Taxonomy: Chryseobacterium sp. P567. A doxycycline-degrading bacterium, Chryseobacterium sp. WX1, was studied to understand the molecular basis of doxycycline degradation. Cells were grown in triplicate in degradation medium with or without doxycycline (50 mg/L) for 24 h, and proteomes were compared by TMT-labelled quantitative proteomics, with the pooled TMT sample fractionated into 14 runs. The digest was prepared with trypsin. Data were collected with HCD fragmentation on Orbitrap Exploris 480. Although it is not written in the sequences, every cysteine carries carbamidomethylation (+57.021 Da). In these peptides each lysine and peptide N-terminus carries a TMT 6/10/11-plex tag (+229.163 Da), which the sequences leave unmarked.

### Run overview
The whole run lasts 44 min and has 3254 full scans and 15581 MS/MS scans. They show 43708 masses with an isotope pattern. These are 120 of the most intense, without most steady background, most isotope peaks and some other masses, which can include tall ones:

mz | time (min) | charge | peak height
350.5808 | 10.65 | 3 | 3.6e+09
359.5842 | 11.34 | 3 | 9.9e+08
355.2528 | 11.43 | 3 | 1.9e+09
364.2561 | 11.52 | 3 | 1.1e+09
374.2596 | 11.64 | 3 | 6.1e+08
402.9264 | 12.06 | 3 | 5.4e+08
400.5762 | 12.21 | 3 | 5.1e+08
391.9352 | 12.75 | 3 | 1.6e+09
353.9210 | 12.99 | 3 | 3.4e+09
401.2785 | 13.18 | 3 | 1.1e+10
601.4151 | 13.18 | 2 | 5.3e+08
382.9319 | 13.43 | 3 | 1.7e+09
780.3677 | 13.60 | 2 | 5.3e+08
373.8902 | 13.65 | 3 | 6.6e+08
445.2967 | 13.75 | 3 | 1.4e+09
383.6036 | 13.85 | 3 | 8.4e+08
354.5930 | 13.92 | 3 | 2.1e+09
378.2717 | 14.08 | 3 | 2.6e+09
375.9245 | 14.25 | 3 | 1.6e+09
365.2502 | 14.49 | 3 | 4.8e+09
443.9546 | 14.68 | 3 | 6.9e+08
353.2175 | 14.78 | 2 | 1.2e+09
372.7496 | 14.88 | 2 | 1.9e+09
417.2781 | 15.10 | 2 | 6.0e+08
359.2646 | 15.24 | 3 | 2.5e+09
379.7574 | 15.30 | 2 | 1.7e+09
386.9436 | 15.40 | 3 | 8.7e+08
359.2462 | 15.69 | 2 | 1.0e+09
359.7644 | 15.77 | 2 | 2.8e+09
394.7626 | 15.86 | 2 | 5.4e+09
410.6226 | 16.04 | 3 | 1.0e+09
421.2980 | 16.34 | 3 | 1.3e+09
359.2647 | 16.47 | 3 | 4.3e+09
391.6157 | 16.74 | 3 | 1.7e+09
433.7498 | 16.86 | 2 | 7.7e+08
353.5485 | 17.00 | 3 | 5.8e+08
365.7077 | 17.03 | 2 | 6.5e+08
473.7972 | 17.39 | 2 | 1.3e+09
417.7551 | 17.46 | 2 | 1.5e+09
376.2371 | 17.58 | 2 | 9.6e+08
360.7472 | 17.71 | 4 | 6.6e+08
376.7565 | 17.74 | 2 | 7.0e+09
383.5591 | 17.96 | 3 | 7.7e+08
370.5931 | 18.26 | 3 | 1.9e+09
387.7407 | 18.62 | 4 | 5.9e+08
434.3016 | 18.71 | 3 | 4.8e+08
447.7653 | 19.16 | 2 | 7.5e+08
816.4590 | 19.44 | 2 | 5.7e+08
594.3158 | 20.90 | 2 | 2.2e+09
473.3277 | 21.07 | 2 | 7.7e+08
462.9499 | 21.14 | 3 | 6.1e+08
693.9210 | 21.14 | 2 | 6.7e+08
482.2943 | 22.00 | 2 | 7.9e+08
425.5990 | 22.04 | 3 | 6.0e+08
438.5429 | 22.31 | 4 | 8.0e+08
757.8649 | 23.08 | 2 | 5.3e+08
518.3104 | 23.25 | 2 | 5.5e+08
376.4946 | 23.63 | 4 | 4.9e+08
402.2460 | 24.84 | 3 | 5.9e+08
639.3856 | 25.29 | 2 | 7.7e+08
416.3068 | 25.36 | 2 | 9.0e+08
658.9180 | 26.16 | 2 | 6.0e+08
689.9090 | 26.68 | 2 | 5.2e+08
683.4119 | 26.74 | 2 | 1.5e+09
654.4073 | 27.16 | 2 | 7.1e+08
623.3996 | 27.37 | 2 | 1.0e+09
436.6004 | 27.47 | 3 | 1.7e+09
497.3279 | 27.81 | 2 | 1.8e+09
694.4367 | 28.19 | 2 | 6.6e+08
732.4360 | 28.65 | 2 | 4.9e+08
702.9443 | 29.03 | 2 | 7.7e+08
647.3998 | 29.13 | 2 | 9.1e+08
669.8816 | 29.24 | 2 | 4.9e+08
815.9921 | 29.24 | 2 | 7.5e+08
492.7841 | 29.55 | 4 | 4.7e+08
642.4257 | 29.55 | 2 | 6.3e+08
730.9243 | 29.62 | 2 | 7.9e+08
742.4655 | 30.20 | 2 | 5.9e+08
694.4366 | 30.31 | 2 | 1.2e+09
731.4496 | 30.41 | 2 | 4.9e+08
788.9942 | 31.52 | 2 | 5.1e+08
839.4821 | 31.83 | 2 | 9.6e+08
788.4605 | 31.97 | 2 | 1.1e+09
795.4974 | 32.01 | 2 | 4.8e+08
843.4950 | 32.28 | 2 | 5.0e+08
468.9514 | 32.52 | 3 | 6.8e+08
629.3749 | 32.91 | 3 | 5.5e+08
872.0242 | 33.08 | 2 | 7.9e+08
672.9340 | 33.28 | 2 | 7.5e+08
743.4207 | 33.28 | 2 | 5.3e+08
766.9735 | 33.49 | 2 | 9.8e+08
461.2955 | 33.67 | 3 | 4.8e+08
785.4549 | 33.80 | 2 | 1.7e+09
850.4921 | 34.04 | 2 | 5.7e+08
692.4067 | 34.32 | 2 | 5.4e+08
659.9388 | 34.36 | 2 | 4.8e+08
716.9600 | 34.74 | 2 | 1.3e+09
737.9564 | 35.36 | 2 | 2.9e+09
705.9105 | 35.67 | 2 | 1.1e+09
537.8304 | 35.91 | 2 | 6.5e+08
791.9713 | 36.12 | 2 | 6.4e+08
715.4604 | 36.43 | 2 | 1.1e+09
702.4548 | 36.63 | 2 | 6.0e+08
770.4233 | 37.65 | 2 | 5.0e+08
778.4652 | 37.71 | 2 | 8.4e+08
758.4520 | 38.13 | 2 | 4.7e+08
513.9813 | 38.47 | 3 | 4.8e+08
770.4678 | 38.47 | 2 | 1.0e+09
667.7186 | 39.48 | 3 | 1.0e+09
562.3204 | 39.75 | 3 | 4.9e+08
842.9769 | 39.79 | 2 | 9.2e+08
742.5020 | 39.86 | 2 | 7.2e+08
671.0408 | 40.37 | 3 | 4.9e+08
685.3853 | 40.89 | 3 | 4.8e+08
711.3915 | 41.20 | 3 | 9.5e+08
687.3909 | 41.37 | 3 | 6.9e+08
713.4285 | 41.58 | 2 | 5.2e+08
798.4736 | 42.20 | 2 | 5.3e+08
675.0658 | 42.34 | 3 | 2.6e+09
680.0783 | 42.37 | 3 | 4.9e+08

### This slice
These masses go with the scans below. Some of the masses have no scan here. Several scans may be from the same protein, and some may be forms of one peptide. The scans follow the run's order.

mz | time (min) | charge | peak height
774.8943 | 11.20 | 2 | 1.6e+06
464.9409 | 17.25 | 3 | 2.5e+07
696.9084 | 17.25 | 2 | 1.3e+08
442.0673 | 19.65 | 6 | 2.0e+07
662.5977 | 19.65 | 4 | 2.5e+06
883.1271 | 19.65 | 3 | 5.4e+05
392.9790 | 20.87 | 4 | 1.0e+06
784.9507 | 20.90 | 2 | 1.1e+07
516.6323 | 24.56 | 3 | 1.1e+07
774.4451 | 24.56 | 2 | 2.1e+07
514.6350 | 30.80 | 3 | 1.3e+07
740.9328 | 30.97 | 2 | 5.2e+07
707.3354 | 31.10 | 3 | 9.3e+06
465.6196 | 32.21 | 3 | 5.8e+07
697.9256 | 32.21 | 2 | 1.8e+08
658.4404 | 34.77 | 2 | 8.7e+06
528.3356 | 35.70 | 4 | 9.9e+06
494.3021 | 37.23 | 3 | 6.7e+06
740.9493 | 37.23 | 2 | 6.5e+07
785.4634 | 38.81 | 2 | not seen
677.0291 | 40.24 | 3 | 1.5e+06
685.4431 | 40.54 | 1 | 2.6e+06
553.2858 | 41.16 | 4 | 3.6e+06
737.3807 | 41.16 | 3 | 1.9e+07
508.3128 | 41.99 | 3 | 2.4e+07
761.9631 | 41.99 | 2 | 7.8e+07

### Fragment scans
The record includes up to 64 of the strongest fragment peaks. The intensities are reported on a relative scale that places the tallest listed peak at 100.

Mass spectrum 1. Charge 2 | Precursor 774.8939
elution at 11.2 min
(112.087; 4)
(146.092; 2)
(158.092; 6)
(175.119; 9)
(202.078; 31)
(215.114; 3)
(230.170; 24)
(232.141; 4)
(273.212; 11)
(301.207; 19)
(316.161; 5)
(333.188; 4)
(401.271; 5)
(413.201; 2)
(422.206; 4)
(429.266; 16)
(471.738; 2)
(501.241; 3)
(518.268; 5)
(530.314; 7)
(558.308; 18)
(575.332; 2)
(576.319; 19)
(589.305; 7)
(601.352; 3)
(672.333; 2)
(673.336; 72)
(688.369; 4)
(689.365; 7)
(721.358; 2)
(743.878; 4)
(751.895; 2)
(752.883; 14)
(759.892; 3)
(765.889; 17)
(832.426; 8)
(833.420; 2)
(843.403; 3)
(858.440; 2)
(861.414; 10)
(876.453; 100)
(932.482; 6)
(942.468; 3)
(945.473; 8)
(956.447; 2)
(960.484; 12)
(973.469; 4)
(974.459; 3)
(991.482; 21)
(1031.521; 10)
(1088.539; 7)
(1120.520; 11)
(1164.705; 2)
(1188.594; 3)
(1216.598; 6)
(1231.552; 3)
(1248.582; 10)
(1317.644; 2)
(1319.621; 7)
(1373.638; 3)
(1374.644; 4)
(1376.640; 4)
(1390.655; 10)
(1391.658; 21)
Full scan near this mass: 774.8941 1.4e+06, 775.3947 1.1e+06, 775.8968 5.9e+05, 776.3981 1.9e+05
Assigned peaks: 175.12 [y1 +R]; 232.14 [y2 +G]; 333.19 [y3 +T]; 518.27 [y5 +GQ]; 589.31 [y6 +A]; 688.37 [y7 +V]; 876.45 [y9 +TS]; 991.48 [y10 +N(deam)]; 1120.52 [y11 +E]; 1248.58 [y12 +Q]; 301.21 [b1 +A]; 429.27 [b2 +Q]; 558.31 [b3 +E]; 673.34 [b4 +N(deam)]; 861.41 [b6 +TS]; 960.48 [b7 +V]; 1031.52 [b8 +A]; 1088.54 [b9 +G]; 1216.60 [b10 +Q]; 1317.64 [b11 +T]; 158.09 [y1-17]; 215.11 [y2-17]; 316.16 [y3-17]; 501.24 [y5-17]; 858.44 [y9-18]; 973.47 [y10-18]; 974.46 [y10-17]; 1231.55 [y12-17]; 843.40 [b6-18]; 942.47 [b7-18]; 273.21 [a1]; 401.27 [a2]; 530.31 [a3]; 833.42 [a6]; 932.48 [a7]; 765.89 [parent-18^2+]; 112.09 [Imm-R-17]; 230.17 [tag ion]
Peptide call: AQEN(deam)TSVAGQTGR
Posterior probability: 0.99
Close rivals: -
From: Proline dehydrogenase (EU348_02660, A0A411DIB4, Chryseobacterium indologenes)

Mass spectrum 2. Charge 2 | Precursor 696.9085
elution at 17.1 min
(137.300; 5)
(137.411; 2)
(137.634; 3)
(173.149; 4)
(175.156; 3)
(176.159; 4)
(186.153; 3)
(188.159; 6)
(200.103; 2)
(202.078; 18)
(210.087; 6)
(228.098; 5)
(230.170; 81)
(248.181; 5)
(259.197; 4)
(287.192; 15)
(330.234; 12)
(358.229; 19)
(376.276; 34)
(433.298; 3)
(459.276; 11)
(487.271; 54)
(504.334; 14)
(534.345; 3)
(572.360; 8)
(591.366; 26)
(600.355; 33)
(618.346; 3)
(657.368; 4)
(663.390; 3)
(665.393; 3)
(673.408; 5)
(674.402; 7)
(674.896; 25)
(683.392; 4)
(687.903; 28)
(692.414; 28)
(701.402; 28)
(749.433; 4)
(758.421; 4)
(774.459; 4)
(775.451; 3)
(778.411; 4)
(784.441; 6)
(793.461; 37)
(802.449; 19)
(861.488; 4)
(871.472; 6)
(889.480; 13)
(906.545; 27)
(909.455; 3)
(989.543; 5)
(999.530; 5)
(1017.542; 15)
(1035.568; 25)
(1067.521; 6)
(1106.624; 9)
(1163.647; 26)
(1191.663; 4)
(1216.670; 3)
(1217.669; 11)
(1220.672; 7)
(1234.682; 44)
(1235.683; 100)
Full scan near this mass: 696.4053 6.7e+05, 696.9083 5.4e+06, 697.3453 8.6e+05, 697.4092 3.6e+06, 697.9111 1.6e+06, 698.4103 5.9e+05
Assigned peaks: 376.28 [y1 +K]; 504.33 [y2 +Q]; 591.37 [y3 +S]; 692.41 [y4 +T]; 793.46 [y5 +T]; 906.55 [y6 +L]; 1106.62 [y8 +AE]; 287.19 [b1 +G]; 358.23 [b2 +A]; 487.27 [b3 +E]; 600.36 [b4 +L]; 701.40 [b5 +T]; 802.45 [b6 +T]; 889.48 [b7 +S]; 1017.54 [b8 +Q]; 674.40 [y4-18]; 775.45 [y5-18]; 683.39 [b5-18]; 784.44 [b6-18]; 871.47 [b7-18]; 999.53 [b8-18]; 259.20 [a1]; 330.23 [a2]; 459.28 [a3]; 572.36 [a4]; 673.41 [a5]; 774.46 [a6]; 861.49 [a7]; 989.54 [a8]; 687.90 [parent-18^2+]; 230.17 [tag ion]
Peptide call: GAELTTSQK
Posterior probability: 0.99
Close rivals: -
From: Proline dehydrogenase (EU348_02660, A0A411DIB4, Chryseobacterium indologenes)

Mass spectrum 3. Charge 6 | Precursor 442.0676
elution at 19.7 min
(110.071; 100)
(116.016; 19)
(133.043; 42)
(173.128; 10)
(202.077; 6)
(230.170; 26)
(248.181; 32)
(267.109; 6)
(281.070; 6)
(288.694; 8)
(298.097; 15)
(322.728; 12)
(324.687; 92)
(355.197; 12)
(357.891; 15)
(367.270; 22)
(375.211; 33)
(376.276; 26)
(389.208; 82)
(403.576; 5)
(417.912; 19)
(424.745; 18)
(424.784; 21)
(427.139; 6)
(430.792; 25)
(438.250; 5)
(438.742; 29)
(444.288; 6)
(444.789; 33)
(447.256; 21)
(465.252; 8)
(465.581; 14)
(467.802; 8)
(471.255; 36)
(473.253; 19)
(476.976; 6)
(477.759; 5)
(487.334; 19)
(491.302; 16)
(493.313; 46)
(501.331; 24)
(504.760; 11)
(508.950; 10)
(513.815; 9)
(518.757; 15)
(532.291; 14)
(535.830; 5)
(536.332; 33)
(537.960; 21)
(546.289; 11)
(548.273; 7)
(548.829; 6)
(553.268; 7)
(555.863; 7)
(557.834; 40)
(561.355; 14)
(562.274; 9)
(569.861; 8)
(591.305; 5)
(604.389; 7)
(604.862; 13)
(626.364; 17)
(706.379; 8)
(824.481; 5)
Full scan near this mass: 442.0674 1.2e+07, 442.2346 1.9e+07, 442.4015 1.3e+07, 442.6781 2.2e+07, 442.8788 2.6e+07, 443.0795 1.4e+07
Assigned peaks: 376.28 [y1 +K]; 367.27 [y2^2+ +K]; 424.78 [y3^2+ +D]; 493.31 [y4^2+ +H]; 557.83 [y5^2+ +E]; 626.36 [y6^2+ +H]; 417.91 [y6^3+]; 706.38 [y7^2+ +C]; 471.26 [y7^3+]; 508.95 [y8^3+ +L]; 537.96 [y9^3+ +S]; 591.31 [y10^3+ +C]; 324.69 [b3^2+ +RFD]; 389.21 [b4^2+ +E]; 438.74 [b5^2+ +V]; 518.76 [b6^2+ +C]; 562.27 [b7^2+ +S]; 548.83 [y5-18^2+]; 553.27 [b7-18^2+]; 267.11 [int(HE)]; 298.10 [int(CH)]; 427.14 [int(CHE)]; 110.07 [Imm-H]; 133.04 [Imm-C(cam)]; 230.17 [tag ion]
Peptide call: RFDEVCSLCHEHDKK
Posterior probability: 0.99
Close rivals: -
From: Proline dehydrogenase (EU348_02660, A0A411DIB4, Chryseobacterium indologenes)

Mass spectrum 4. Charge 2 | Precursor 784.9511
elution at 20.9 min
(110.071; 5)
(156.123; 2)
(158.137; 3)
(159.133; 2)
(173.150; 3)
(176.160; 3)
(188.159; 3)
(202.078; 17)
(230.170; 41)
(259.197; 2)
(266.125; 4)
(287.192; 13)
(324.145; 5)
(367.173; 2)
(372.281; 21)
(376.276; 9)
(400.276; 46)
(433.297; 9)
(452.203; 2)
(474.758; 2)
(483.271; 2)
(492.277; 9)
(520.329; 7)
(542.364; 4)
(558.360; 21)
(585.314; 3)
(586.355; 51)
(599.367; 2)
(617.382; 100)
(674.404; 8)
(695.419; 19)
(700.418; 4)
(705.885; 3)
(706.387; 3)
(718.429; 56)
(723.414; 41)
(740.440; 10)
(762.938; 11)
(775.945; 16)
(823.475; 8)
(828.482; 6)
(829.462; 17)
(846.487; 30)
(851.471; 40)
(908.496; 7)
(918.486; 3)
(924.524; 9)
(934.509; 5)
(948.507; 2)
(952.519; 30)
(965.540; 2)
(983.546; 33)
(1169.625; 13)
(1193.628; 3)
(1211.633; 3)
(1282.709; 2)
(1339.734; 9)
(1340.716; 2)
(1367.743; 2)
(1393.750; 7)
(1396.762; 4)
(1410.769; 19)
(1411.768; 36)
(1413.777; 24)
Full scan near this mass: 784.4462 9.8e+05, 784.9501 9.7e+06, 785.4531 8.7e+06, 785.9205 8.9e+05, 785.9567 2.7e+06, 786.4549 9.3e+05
Assigned peaks: 376.28 [y1 +K]; 433.30 [y2 +G]; 520.33 [y3 +S]; 617.38 [y4 +P]; 718.43 [y5 +T]; 846.49 [y6 +Q]; 983.55 [y7 +H]; 492.28 [y7^2+]; 1169.63 [y8 +W]; 585.31 [y8^2+]; 1282.71 [y9 +L]; 287.19 [b1 +G]; 400.28 [b2 +L]; 586.36 [b3 +W]; 723.41 [b4 +H]; 851.47 [b5 +Q]; 952.52 [b6 +T]; 1193.63 [b9 +PSG]; 599.37 [y4-18]; 700.42 [y5-18]; 828.48 [y6-18]; 829.46 [y6-17]; 965.54 [y7-18]; 483.27 [y7-18^2+]; 934.51 [b6-18]; 259.20 [a1]; 372.28 [a2]; 558.36 [a3]; 695.42 [a4]; 823.48 [a5]; 924.52 [a6]; 775.95 [parent-18^2+]; 266.13 [int(HQ)]; 324.15 [int(WH)]; 367.17 [int(HQT)]; 452.20 [int(WHQ)]; 110.07 [Imm-H]; 230.17 [tag ion]
Peptide call: GLWHQTPSGK
Posterior probability: 0.99
Close rivals: -
From: Acetyl-coenzyme A carboxylase carboxyl transferase subunit beta (accD, A0AAD1DWL6, Chryseobacterium indologenes)

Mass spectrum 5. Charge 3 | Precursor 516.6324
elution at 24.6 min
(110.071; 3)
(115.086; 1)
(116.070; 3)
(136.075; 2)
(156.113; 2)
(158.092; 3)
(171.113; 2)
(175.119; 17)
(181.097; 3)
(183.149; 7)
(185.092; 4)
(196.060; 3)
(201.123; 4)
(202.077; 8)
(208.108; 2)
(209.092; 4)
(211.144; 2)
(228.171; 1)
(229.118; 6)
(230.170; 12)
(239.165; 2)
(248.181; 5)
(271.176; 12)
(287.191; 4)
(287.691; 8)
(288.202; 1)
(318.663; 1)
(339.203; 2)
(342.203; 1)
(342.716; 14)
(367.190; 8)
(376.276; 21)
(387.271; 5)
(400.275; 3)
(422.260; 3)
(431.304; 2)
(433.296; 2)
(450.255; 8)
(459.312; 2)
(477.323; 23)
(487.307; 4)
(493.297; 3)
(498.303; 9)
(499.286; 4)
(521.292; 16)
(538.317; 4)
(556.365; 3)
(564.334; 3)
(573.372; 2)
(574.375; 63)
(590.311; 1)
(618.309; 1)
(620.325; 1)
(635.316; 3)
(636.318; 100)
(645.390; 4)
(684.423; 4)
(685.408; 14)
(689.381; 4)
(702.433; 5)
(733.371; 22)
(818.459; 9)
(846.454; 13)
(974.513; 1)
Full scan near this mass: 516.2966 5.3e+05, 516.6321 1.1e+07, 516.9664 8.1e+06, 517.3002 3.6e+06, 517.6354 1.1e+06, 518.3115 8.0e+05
Assigned peaks: 376.28 [y1 +K]; 477.32 [y2 +T]; 239.17 [y2^2+]; 574.38 [y3 +P]; 287.69 [y3^2+]; 702.43 [y4 +Q]; 287.19 [b1 +G]; 450.26 [b2 +Y]; 521.29 [b3 +A]; 636.32 [b4 +D]; 733.37 [b5 +P]; 846.45 [b6 +I]; 974.51 [b7 +Q]; 459.31 [y2-18]; 556.37 [y3-18]; 684.42 [y4-18]; 685.41 [y4-17]; 342.72 [y4-18^2+]; 618.31 [b4-18]; 422.26 [a2]; 493.30 [a3]; 818.46 [a6]; 183.15 [int(PI-28)]; 211.14 [int(PI)]; 339.20 [int(PIQ)]; 136.08 [Imm-Y]; 230.17 [tag ion]
Peptide call: GYADPIQPTK
Posterior probability: 0.99
Close rivals: -
From: Proline dehydrogenase (EU348_02660, A0A411DIB4, Chryseobacterium indologenes)

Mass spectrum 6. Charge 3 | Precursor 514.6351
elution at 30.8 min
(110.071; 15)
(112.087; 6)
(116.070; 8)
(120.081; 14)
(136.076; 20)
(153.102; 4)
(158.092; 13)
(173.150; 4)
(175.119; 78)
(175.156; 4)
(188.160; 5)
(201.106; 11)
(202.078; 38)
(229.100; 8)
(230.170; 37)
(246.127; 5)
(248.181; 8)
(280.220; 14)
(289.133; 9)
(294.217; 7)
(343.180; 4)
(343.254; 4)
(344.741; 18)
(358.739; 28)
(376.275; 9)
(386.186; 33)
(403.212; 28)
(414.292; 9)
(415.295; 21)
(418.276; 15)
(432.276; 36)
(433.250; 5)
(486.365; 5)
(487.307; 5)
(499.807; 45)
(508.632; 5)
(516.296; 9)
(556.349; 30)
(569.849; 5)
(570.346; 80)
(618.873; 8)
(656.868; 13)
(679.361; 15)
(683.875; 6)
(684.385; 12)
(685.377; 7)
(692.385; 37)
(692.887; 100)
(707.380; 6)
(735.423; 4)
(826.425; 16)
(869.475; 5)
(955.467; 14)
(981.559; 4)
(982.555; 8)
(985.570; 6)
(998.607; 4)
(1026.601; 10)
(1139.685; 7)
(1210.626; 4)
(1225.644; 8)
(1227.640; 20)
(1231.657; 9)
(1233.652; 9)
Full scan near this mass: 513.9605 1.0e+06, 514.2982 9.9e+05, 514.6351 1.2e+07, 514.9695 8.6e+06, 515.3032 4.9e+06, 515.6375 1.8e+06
Assigned peaks: 175.12 [y1 +R]; 403.21 [y3 +PM]; 516.30 [y4 +I]; 679.36 [y5 +Y]; 826.43 [y6 +F]; 955.47 [y7 +E]; 294.22 [b1^2+ +K]; 358.74 [b2^2+ +E]; 432.28 [b3^2+ +F]; 1026.60 [b4 +Y]; 1139.69 [b5 +I]; 570.35 [b5^2+]; 618.87 [b6^2+ +P]; 158.09 [y1-17]; 289.13 [y2-17]; 386.19 [y3-17]; 998.61 [a4]; 508.63 [parent-18^3+]; 201.11 [int(PM-28)]; 229.10 [int(PM)]; 112.09 [Imm-R-17]; 120.08 [Imm-F]; 136.08 [Imm-Y]; 230.17 [tag ion]
Peptide call: KEFYIPMR
Posterior probability: 0.99
Close rivals: -
From: CocE/NonD family hydrolase (EU348_04825, A0A411DJI7, Chryseobacterium indologenes)

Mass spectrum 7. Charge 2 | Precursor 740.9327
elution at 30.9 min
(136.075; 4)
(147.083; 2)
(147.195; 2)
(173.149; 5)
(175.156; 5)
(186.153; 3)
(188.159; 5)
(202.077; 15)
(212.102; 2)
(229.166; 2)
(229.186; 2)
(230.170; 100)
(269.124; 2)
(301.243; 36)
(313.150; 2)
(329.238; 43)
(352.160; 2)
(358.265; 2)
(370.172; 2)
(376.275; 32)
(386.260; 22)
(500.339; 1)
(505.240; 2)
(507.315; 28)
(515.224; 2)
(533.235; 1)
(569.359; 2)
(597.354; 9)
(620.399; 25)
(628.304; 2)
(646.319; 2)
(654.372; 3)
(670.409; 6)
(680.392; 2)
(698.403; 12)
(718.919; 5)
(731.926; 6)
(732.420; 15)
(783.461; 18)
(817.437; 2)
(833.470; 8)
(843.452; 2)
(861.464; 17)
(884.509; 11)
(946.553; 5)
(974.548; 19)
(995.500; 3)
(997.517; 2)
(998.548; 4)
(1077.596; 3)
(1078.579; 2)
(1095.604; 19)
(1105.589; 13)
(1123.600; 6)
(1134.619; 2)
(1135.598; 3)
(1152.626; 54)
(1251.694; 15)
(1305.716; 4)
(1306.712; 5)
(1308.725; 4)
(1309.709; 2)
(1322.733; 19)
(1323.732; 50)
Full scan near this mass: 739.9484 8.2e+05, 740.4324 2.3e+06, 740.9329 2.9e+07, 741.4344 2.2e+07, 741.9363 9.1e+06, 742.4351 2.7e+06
Assigned peaks: 376.28 [y1 +K]; 507.32 [y2 +M]; 620.40 [y3 +L]; 783.46 [y4 +Y]; 884.51 [y5 +T]; 998.55 [y6 +N]; 1095.60 [y7 +P]; 1152.63 [y8 +G]; 329.24 [b1 +V]; 386.26 [b2 +G]; 597.35 [b4 +PN]; 698.40 [b5 +T]; 861.46 [b6 +Y]; 974.55 [b7 +L]; 1105.59 [b8 +M]; 1077.60 [y7-18]; 1078.58 [y7-17]; 1134.62 [y8-18]; 1135.60 [y8-17]; 680.39 [b5-18]; 843.45 [b6-18]; 301.24 [a1]; 358.27 [a2]; 569.36 [a4]; 670.41 [a5]; 833.47 [a6]; 946.55 [a7]; 731.93 [parent-18^2+]; 732.42 [parent-17^2+]; 212.10 [int(PN)]; 269.12 [int(GPN)]; 313.15 [int(PNT)]; 370.17 [int(GPNT)]; 136.08 [Imm-Y]; 230.17 [tag ion]
Peptide call: VGPNTYLMK
Posterior probability: 0.99
Close rivals: -
From: CocE/NonD family hydrolase (EU348_04825, A0A411DJI7, Chryseobacterium indologenes)

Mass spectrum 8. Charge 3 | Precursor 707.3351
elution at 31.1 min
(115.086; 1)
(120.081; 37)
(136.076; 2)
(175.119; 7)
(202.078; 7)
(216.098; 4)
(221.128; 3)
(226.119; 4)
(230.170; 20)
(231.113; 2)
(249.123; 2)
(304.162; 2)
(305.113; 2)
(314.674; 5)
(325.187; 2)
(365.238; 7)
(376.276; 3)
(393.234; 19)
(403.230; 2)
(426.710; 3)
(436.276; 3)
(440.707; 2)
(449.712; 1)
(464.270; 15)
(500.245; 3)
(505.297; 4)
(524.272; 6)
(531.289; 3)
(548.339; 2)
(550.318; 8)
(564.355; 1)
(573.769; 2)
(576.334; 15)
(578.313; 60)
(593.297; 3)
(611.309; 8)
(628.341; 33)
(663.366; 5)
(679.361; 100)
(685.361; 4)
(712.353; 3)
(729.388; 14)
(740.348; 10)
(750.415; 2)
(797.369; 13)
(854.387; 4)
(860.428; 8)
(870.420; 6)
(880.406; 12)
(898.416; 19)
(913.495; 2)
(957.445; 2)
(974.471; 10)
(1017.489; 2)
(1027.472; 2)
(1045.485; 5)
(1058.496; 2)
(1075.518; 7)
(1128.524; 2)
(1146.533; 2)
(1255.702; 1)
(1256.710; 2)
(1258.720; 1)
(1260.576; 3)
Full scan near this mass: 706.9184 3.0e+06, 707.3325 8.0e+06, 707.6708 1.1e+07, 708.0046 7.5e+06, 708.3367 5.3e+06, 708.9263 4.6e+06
Assigned peaks: 175.12 [y1 +R]; 304.16 [y2 +E]; 403.23 [y3 +V]; 531.29 [y4 +Q]; 628.34 [y5 +P]; 314.67 [y5^2+]; 729.39 [y6 +T]; 860.43 [y7 +M]; 974.47 [y8 +N]; 1075.52 [y9 +T]; 393.23 [b1 +Y]; 524.27 [b2 +M]; 611.31 [b3 +S]; 740.35 [b4 +E]; 797.37 [b5 +G]; 898.42 [b6 +T]; 1045.49 [b7 +F]; 1146.53 [b8 +T]; 1260.58 [b9 +N]; 957.45 [y8-17]; 1058.50 [y9-17]; 593.30 [b3-18]; 880.41 [b6-18]; 1027.47 [b7-18]; 1128.52 [b8-18]; 365.24 [a1]; 712.35 [a4]; 870.42 [a6]; 1017.49 [a7]; 216.10 [int(TN)]; 221.13 [int(TF-28)]; 226.12 [int(PQ)]; 231.11 [int(TF-18)]; 249.12 [int(TF)]; 325.19 [int(PQV)]; 120.08 [Imm-F]; 136.08 [Imm-Y]; 230.17 [tag ion]
Peptide call: YMSEGTFTNMTPQVER
Posterior probability: 0.99
Close rivals: -
From: CocE/NonD family hydrolase (EU348_04825, A0A411DJI7, Chryseobacterium indologenes)

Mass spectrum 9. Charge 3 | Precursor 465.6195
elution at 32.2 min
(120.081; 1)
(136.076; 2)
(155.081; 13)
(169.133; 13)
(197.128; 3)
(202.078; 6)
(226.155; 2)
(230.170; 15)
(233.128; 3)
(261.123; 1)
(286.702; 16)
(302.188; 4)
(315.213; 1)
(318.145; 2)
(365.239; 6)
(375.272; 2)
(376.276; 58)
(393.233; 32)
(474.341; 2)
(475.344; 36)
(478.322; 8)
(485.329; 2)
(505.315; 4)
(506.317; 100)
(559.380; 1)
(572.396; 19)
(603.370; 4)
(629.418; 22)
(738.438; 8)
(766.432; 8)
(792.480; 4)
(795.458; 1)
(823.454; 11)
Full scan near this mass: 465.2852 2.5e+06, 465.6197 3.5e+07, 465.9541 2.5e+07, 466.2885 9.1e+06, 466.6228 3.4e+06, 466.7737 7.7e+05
Assigned peaks: 376.28 [y1 +K]; 475.34 [y2 +V]; 572.40 [y3 +P]; 286.70 [y3^2+]; 629.42 [y4 +G]; 315.21 [y4^2+]; 792.48 [y5 +Y]; 393.23 [b1 +Y]; 506.32 [b2 +L]; 603.37 [b3 +P]; 766.43 [b4 +Y]; 823.45 [b5 +G]; 365.24 [a1]; 478.32 [a2]; 738.44 [a4]; 795.46 [a5]; 155.08 [int(GP)]; 169.13 [int(PV-28)]; 197.13 [int(PV)]; 233.13 [int(PY-28)]; 261.12 [int(PY)]; 318.15 [int(PYG)]; 136.08 [Imm-Y]; 230.17 [tag ion]
Peptide call: YLPYGPVK
Posterior probability: 0.99
Close rivals: -
From: Proline dehydrogenase (EU348_02660, A0A411DIB4, Chryseobacterium indologenes)

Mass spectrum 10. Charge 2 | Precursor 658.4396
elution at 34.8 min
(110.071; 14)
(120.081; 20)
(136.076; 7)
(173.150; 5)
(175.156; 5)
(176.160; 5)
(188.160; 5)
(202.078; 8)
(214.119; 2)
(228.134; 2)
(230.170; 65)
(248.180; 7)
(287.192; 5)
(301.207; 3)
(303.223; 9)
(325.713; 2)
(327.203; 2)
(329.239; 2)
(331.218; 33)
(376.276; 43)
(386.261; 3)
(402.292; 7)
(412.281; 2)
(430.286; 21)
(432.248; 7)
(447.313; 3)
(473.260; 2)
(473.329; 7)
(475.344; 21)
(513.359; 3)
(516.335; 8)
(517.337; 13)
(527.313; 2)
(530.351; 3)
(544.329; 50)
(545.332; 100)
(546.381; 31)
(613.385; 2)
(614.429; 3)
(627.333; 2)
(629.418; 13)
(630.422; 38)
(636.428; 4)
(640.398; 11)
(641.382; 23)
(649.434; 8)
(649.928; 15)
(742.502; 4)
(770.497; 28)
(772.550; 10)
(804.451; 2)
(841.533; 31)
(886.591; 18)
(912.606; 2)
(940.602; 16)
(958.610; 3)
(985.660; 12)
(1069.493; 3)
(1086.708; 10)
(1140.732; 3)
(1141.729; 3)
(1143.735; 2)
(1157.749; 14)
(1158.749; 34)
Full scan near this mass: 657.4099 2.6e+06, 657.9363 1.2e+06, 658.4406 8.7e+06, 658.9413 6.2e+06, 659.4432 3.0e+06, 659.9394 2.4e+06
Assigned peaks: 376.28 [y1 +K]; 475.34 [y2 +V]; 546.38 [y3 +A]; 772.55 [y5 +LL]; 886.59 [y6 +N]; 985.66 [y7 +V]; 331.22 [b1 +T]; 430.29 [b2 +V]; 544.33 [b3 +N]; 770.50 [b5 +LL]; 841.53 [b6 +A]; 940.60 [b7 +V]; 303.22 [a1]; 402.29 [a2]; 516.34 [a3]; 742.50 [a5]; 912.61 [a7]; 649.43 [parent-18^2+]; 649.93 [parent-17^2+]; 214.12 [int(VN)]; 228.13 [int(NL)]; 327.20 [int(VNL)]; 230.17 [tag ion]
Peptide call: TVNLLAVK
Posterior probability: 0.80
Close rivals: -
From: Acetyl-coenzyme A carboxylase carboxyl transferase subunit beta (accD, A0AAD1DWL6, Chryseobacterium indologenes), if the peptide is right

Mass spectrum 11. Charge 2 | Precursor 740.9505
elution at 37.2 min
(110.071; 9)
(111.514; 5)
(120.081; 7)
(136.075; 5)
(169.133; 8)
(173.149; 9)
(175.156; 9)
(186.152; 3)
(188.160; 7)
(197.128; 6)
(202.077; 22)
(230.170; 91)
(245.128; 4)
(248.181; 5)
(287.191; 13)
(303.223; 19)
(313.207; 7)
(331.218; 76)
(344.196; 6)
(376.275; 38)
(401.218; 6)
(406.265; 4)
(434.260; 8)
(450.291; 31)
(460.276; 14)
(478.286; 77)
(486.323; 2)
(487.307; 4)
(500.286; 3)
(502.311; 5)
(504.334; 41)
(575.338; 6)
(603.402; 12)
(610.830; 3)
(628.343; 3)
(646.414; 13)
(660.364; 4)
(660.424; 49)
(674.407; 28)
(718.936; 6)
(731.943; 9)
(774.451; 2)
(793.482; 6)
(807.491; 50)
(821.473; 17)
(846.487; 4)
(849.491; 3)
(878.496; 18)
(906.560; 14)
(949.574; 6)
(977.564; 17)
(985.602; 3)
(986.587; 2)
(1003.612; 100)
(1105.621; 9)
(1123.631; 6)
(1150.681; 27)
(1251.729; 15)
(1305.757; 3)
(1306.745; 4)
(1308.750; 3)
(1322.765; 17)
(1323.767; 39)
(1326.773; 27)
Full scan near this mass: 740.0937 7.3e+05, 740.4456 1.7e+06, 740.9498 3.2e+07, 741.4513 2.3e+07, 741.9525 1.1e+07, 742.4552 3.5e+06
Assigned peaks: 376.28 [y1 +K]; 504.33 [y2 +Q]; 603.40 [y3 +V]; 660.42 [y4 +G]; 807.49 [y5 +F]; 906.56 [y6 +V]; 1003.61 [y7 +P]; 502.31 [y7^2+]; 1150.68 [y8 +F]; 331.22 [b1 +T]; 478.29 [b2 +F]; 575.34 [b3 +P]; 674.41 [b4 +V]; 821.47 [b5 +F]; 878.50 [b6 +G]; 977.56 [b7 +V]; 1105.62 [b8 +Q]; 486.32 [y2-18]; 487.31 [y2-17]; 986.59 [y7-17]; 460.28 [b2-18]; 303.22 [a1]; 450.29 [a2]; 646.41 [a4]; 793.48 [a5]; 949.57 [a7]; 731.94 [parent-18^2+]; 169.13 [int(PV-28)]; 197.13 [int(PV)]; 245.13 [int(FP)]; 344.20 [int(FPV)]; 401.22 [int(PVFG)]; 500.29 [int(PVFGV)]; 628.34 [int(PVFGVQ)]; 120.08 [Imm-F]; 230.17 [tag ion]
Peptide call: TFPVFGVQK
Posterior probability: 0.99
Close rivals: -
From: CocE/NonD family hydrolase (EU348_04825, A0A411DJI7, Chryseobacterium indologenes)

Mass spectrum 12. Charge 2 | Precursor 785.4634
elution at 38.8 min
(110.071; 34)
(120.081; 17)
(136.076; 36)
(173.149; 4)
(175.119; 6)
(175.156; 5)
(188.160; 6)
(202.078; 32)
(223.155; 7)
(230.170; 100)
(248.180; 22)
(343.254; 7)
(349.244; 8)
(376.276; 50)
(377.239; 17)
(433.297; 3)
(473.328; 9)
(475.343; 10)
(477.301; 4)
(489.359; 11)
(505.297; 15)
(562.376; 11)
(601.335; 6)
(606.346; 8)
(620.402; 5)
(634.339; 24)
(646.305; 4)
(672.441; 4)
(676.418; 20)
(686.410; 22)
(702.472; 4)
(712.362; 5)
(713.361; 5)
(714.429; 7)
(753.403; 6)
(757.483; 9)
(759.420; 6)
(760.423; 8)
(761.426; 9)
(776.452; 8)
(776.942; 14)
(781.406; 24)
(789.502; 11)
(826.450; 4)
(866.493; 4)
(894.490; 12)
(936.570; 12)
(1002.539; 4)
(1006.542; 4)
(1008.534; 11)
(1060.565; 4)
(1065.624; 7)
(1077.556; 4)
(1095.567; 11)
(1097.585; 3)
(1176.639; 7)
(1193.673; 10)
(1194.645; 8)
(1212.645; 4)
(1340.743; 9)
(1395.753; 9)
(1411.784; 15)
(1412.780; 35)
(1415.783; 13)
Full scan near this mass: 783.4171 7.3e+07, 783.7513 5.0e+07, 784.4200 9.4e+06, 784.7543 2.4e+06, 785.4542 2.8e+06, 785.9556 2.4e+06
Assigned peaks: 376.28 [y1 +K]; 475.34 [y2 +V]; 562.38 [y3 +S]; 676.42 [y4 +N]; 789.50 [y5 +I]; 936.57 [y6 +F]; 1193.67 [y8 +QE]; 377.24 [b1 +F]; 505.30 [b2 +Q]; 634.34 [b3 +E]; 781.41 [b4 +F]; 894.49 [b5 +I]; 1008.53 [b6 +N]; 1095.57 [b7 +S]; 1194.65 [b8 +V]; 1077.56 [b7-18]; 349.24 [a1]; 477.30 [a2]; 606.35 [a3]; 866.49 [a5]; 776.45 [parent-18^2+]; 776.94 [parent-17^2+]; 120.08 [Imm-F]; 230.17 [tag ion]
Peptide call: FQEFINSVK
Posterior probability: 0.90
Close rivals: -
From: DUF4836 family protein (EU348_18380, A0A411DRQ7, Chryseobacterium indologenes)

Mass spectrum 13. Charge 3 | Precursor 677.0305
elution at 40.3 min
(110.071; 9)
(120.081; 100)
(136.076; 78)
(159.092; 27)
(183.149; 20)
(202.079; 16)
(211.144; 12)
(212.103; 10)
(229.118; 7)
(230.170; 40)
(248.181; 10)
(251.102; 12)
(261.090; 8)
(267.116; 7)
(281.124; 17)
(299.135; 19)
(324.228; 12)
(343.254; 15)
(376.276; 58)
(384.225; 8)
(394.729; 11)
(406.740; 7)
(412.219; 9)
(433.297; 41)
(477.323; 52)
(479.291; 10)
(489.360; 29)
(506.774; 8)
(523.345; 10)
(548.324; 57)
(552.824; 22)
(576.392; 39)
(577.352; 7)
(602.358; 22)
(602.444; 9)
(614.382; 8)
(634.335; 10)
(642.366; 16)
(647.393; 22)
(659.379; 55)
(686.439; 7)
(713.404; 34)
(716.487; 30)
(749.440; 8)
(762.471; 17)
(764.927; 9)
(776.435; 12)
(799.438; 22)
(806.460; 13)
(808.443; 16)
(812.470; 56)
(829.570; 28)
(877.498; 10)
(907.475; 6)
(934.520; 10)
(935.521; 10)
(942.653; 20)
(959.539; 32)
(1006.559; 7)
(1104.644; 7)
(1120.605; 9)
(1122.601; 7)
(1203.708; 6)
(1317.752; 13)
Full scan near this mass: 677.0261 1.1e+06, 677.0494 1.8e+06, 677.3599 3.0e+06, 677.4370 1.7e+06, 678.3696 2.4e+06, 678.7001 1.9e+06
Assigned peaks: 376.28 [y1 +K]; 433.30 [y2 +G]; 548.32 [y3 +N(deam)]; 647.39 [y4 +V]; 776.44 [y5 +E]; 907.48 [y6 +M]; 343.25 [b1 +I]; 642.37 [b4 +PSD]; 713.40 [b5 +A]; 812.47 [b6 +V]; 959.54 [b7 +F]; 1122.60 [b8 +Y]; 229.12 [int(EV)]; 261.09 [int(ME)]; 120.08 [Imm-F]; 136.08 [Imm-Y]; 230.17 [tag ion]
Peptide call: IPSDAVFYMEVN(deam)GK
Posterior probability: 0.99
Close rivals: -
From: DUF4836 family protein (EU348_18380, A0A411DRQ7, Chryseobacterium indologenes)

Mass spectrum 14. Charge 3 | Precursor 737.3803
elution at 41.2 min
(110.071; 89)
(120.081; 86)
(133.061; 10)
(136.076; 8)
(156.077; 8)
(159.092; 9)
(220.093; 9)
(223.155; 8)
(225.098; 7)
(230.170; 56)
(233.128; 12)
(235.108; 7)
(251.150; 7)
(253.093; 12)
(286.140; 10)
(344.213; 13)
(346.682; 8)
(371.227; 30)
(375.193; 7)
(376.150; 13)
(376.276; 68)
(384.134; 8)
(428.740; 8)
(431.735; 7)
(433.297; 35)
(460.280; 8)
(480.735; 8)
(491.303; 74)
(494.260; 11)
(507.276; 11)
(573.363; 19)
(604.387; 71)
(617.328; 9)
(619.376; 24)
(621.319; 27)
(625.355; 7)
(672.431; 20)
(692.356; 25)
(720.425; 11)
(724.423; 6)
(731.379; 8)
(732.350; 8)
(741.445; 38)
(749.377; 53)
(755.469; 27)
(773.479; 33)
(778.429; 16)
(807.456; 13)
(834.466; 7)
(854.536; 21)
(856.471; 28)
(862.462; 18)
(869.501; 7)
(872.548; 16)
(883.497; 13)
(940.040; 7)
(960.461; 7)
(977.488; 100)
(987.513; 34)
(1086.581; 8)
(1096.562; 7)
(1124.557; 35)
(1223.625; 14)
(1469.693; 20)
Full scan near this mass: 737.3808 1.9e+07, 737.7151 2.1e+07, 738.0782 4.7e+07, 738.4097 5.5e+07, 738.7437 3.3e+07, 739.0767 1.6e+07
Assigned peaks: 376.28 [y1 +K]; 491.30 [y2 +D]; 604.39 [y3 +L]; 741.45 [y4 +H]; 371.23 [y4^2+]; 856.47 [y5 +D]; 428.74 [y5^2+]; 987.51 [y6 +M]; 494.26 [y6^2+]; 1086.58 [y7 +V]; 617.33 [y8^2+ +F]; 731.38 [y10^2+ +ID]; 344.21 [b1 +N]; 507.28 [b2 +Y]; 621.32 [b3 +N]; 692.36 [b4 +A]; 749.38 [b5 +G]; 862.46 [b6 +I]; 977.49 [b7 +D]; 1124.56 [b8 +F]; 1223.63 [b9 +V]; 1469.69 [b11 +MD]; 724.42 [y4-17]; 732.35 [b5-17]; 960.46 [b7-17]; 834.47 [a6]; 1096.56 [a8]; 223.16 [int(HL-28)]; 225.10 [int(DH-28)]; 251.15 [int(HL)]; 253.09 [int(DH)]; 286.14 [int(GID)]; 384.13 [int(MDH)]; 110.07 [Imm-H]; 120.08 [Imm-F]; 136.08 [Imm-Y]; 230.17 [tag ion]
Peptide call: NYNAGIDFVMDHLDK
Posterior probability: 0.99
Close rivals: -
From: Proline dehydrogenase (EU348_02660, A0A411DIB4, Chryseobacterium indologenes)

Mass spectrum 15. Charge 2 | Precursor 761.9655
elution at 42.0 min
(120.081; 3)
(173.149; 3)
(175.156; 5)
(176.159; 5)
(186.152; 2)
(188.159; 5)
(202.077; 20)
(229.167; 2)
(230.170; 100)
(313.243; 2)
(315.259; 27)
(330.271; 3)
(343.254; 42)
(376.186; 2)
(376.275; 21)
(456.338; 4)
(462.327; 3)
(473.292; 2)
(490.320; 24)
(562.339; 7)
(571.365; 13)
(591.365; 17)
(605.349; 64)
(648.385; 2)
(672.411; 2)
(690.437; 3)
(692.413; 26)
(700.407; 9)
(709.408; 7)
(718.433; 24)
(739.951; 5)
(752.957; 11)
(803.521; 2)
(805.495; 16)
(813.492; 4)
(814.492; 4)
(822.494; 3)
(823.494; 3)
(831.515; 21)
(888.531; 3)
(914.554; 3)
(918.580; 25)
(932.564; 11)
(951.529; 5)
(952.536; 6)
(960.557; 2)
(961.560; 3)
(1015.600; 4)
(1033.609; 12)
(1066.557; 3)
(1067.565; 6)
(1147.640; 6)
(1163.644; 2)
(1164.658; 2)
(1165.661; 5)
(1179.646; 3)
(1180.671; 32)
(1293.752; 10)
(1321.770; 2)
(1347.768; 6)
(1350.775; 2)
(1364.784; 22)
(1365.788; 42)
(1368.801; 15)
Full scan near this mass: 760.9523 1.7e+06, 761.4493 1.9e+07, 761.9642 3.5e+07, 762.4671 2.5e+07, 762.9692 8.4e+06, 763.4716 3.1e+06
Assigned peaks: 376.28 [y1 +K]; 591.37 [y3 +TN]; 692.41 [y4 +T]; 805.50 [y5 +L]; 918.58 [y6 +L]; 1180.67 [y8 +FN(deam)]; 343.25 [b1 +I]; 490.32 [b2 +F]; 605.35 [b3 +N(deam)]; 718.43 [b4 +L]; 831.52 [b5 +L]; 932.56 [b6 +T]; 1033.61 [b7 +T]; 473.29 [y2-17]; 1163.64 [y8-17]; 814.49 [b5-17]; 914.55 [b6-18]; 1015.60 [b7-18]; 315.26 [a1]; 462.33 [a2]; 690.44 [a4]; 803.52 [a5]; 752.96 [parent-18^2+]; 376.19 [int(FN(deam)L)]; 120.08 [Imm-F]; 230.17 [tag ion]; 1164.66 [y8-17 13C]
Peptide call: IFN(deam)LLTTNK
Posterior probability: 0.98
Close rivals: -
From: a variant or close relative of DUF4836 family protein (EU348_18380, A0A411DRQ7, Chryseobacterium indologenes)

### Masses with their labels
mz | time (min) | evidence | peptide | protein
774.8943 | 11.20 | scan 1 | AQEN(deam)TSVAGQTGR | Proline dehydrogenase (A0A411DIB4)
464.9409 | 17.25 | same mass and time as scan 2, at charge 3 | GAELTTSQK | Proline dehydrogenase (A0A411DIB4)
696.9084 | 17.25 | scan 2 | GAELTTSQK | Proline dehydrogenase (A0A411DIB4)
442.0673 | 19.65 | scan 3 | RFDEVCSLCHEHDKK | Proline dehydrogenase (A0A411DIB4)
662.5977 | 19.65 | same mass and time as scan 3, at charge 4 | RFDEVCSLCHEHDKK | Proline dehydrogenase (A0A411DIB4)
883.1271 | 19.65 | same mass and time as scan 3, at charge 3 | RFDEVCSLCHEHDKK | Proline dehydrogenase (A0A411DIB4)
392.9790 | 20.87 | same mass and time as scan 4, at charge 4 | GLWHQTPSGK | accD
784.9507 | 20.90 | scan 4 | GLWHQTPSGK | accD
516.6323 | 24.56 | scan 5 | GYADPIQPTK | Proline dehydrogenase (A0A411DIB4)
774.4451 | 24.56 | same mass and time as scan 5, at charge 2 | GYADPIQPTK | Proline dehydrogenase (A0A411DIB4)
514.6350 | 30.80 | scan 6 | KEFYIPMR | CocE/NonD family hydrolase (A0A411DJI7)
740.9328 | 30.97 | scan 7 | VGPNTYLMK | CocE/NonD family hydrolase (A0A411DJI7)
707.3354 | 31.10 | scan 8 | YMSEGTFTNMTPQVER | CocE/NonD family hydrolase (A0A411DJI7)
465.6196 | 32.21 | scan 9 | YLPYGPVK | Proline dehydrogenase (A0A411DIB4)
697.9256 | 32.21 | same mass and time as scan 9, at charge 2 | YLPYGPVK | Proline dehydrogenase (A0A411DIB4)
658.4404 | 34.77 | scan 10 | TVNLLAVK (uncertain) | accD, if the peptide is right
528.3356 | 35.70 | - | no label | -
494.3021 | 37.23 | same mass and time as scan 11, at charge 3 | TFPVFGVQK | CocE/NonD family hydrolase (A0A411DJI7)
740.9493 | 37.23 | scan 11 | TFPVFGVQK | CocE/NonD family hydrolase (A0A411DJI7)
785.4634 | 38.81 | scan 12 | FQEFINSVK | DUF4836 family protein (A0A411DRQ7)
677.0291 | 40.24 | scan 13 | IPSDAVFYMEVN(deam)GK | DUF4836 family protein (A0A411DRQ7)
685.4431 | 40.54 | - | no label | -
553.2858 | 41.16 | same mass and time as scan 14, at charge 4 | NYNAGIDFVMDHLDK | Proline dehydrogenase (A0A411DIB4)
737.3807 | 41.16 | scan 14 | NYNAGIDFVMDHLDK | Proline dehydrogenase (A0A411DIB4)
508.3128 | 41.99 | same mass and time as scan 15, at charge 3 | IFN(deam)LLTTNK | a variant or close relative of DUF4836 family protein (A0A411DRQ7)
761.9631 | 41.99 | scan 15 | IFN(deam)LLTTNK | a variant or close relative of DUF4836 family protein (A0A411DRQ7)

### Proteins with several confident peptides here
- Scans 1, 2, 3, 5, 9 and 14: 6 peptides of Proline dehydrogenase (EU348_02660, A0A411DIB4, Chryseobacterium indologenes). These scans cover residues 145-153, 162-176, 258-267, 273-287, 345-352 and 362-374 of its 388 residues.
- Scans 6, 7, 8 and 11: 4 peptides of CocE/NonD family hydrolase (EU348_04825, A0A411DJI7, Chryseobacterium indologenes). These scans cover residues 35-42, 86-94, 108-123 and 206-214 of its 619 residues.
- Scans 12, 13 and 15: 3 peptides of DUF4836 family protein (EU348_18380, A0A411DRQ7, Chryseobacterium indologenes) or of its close relatives.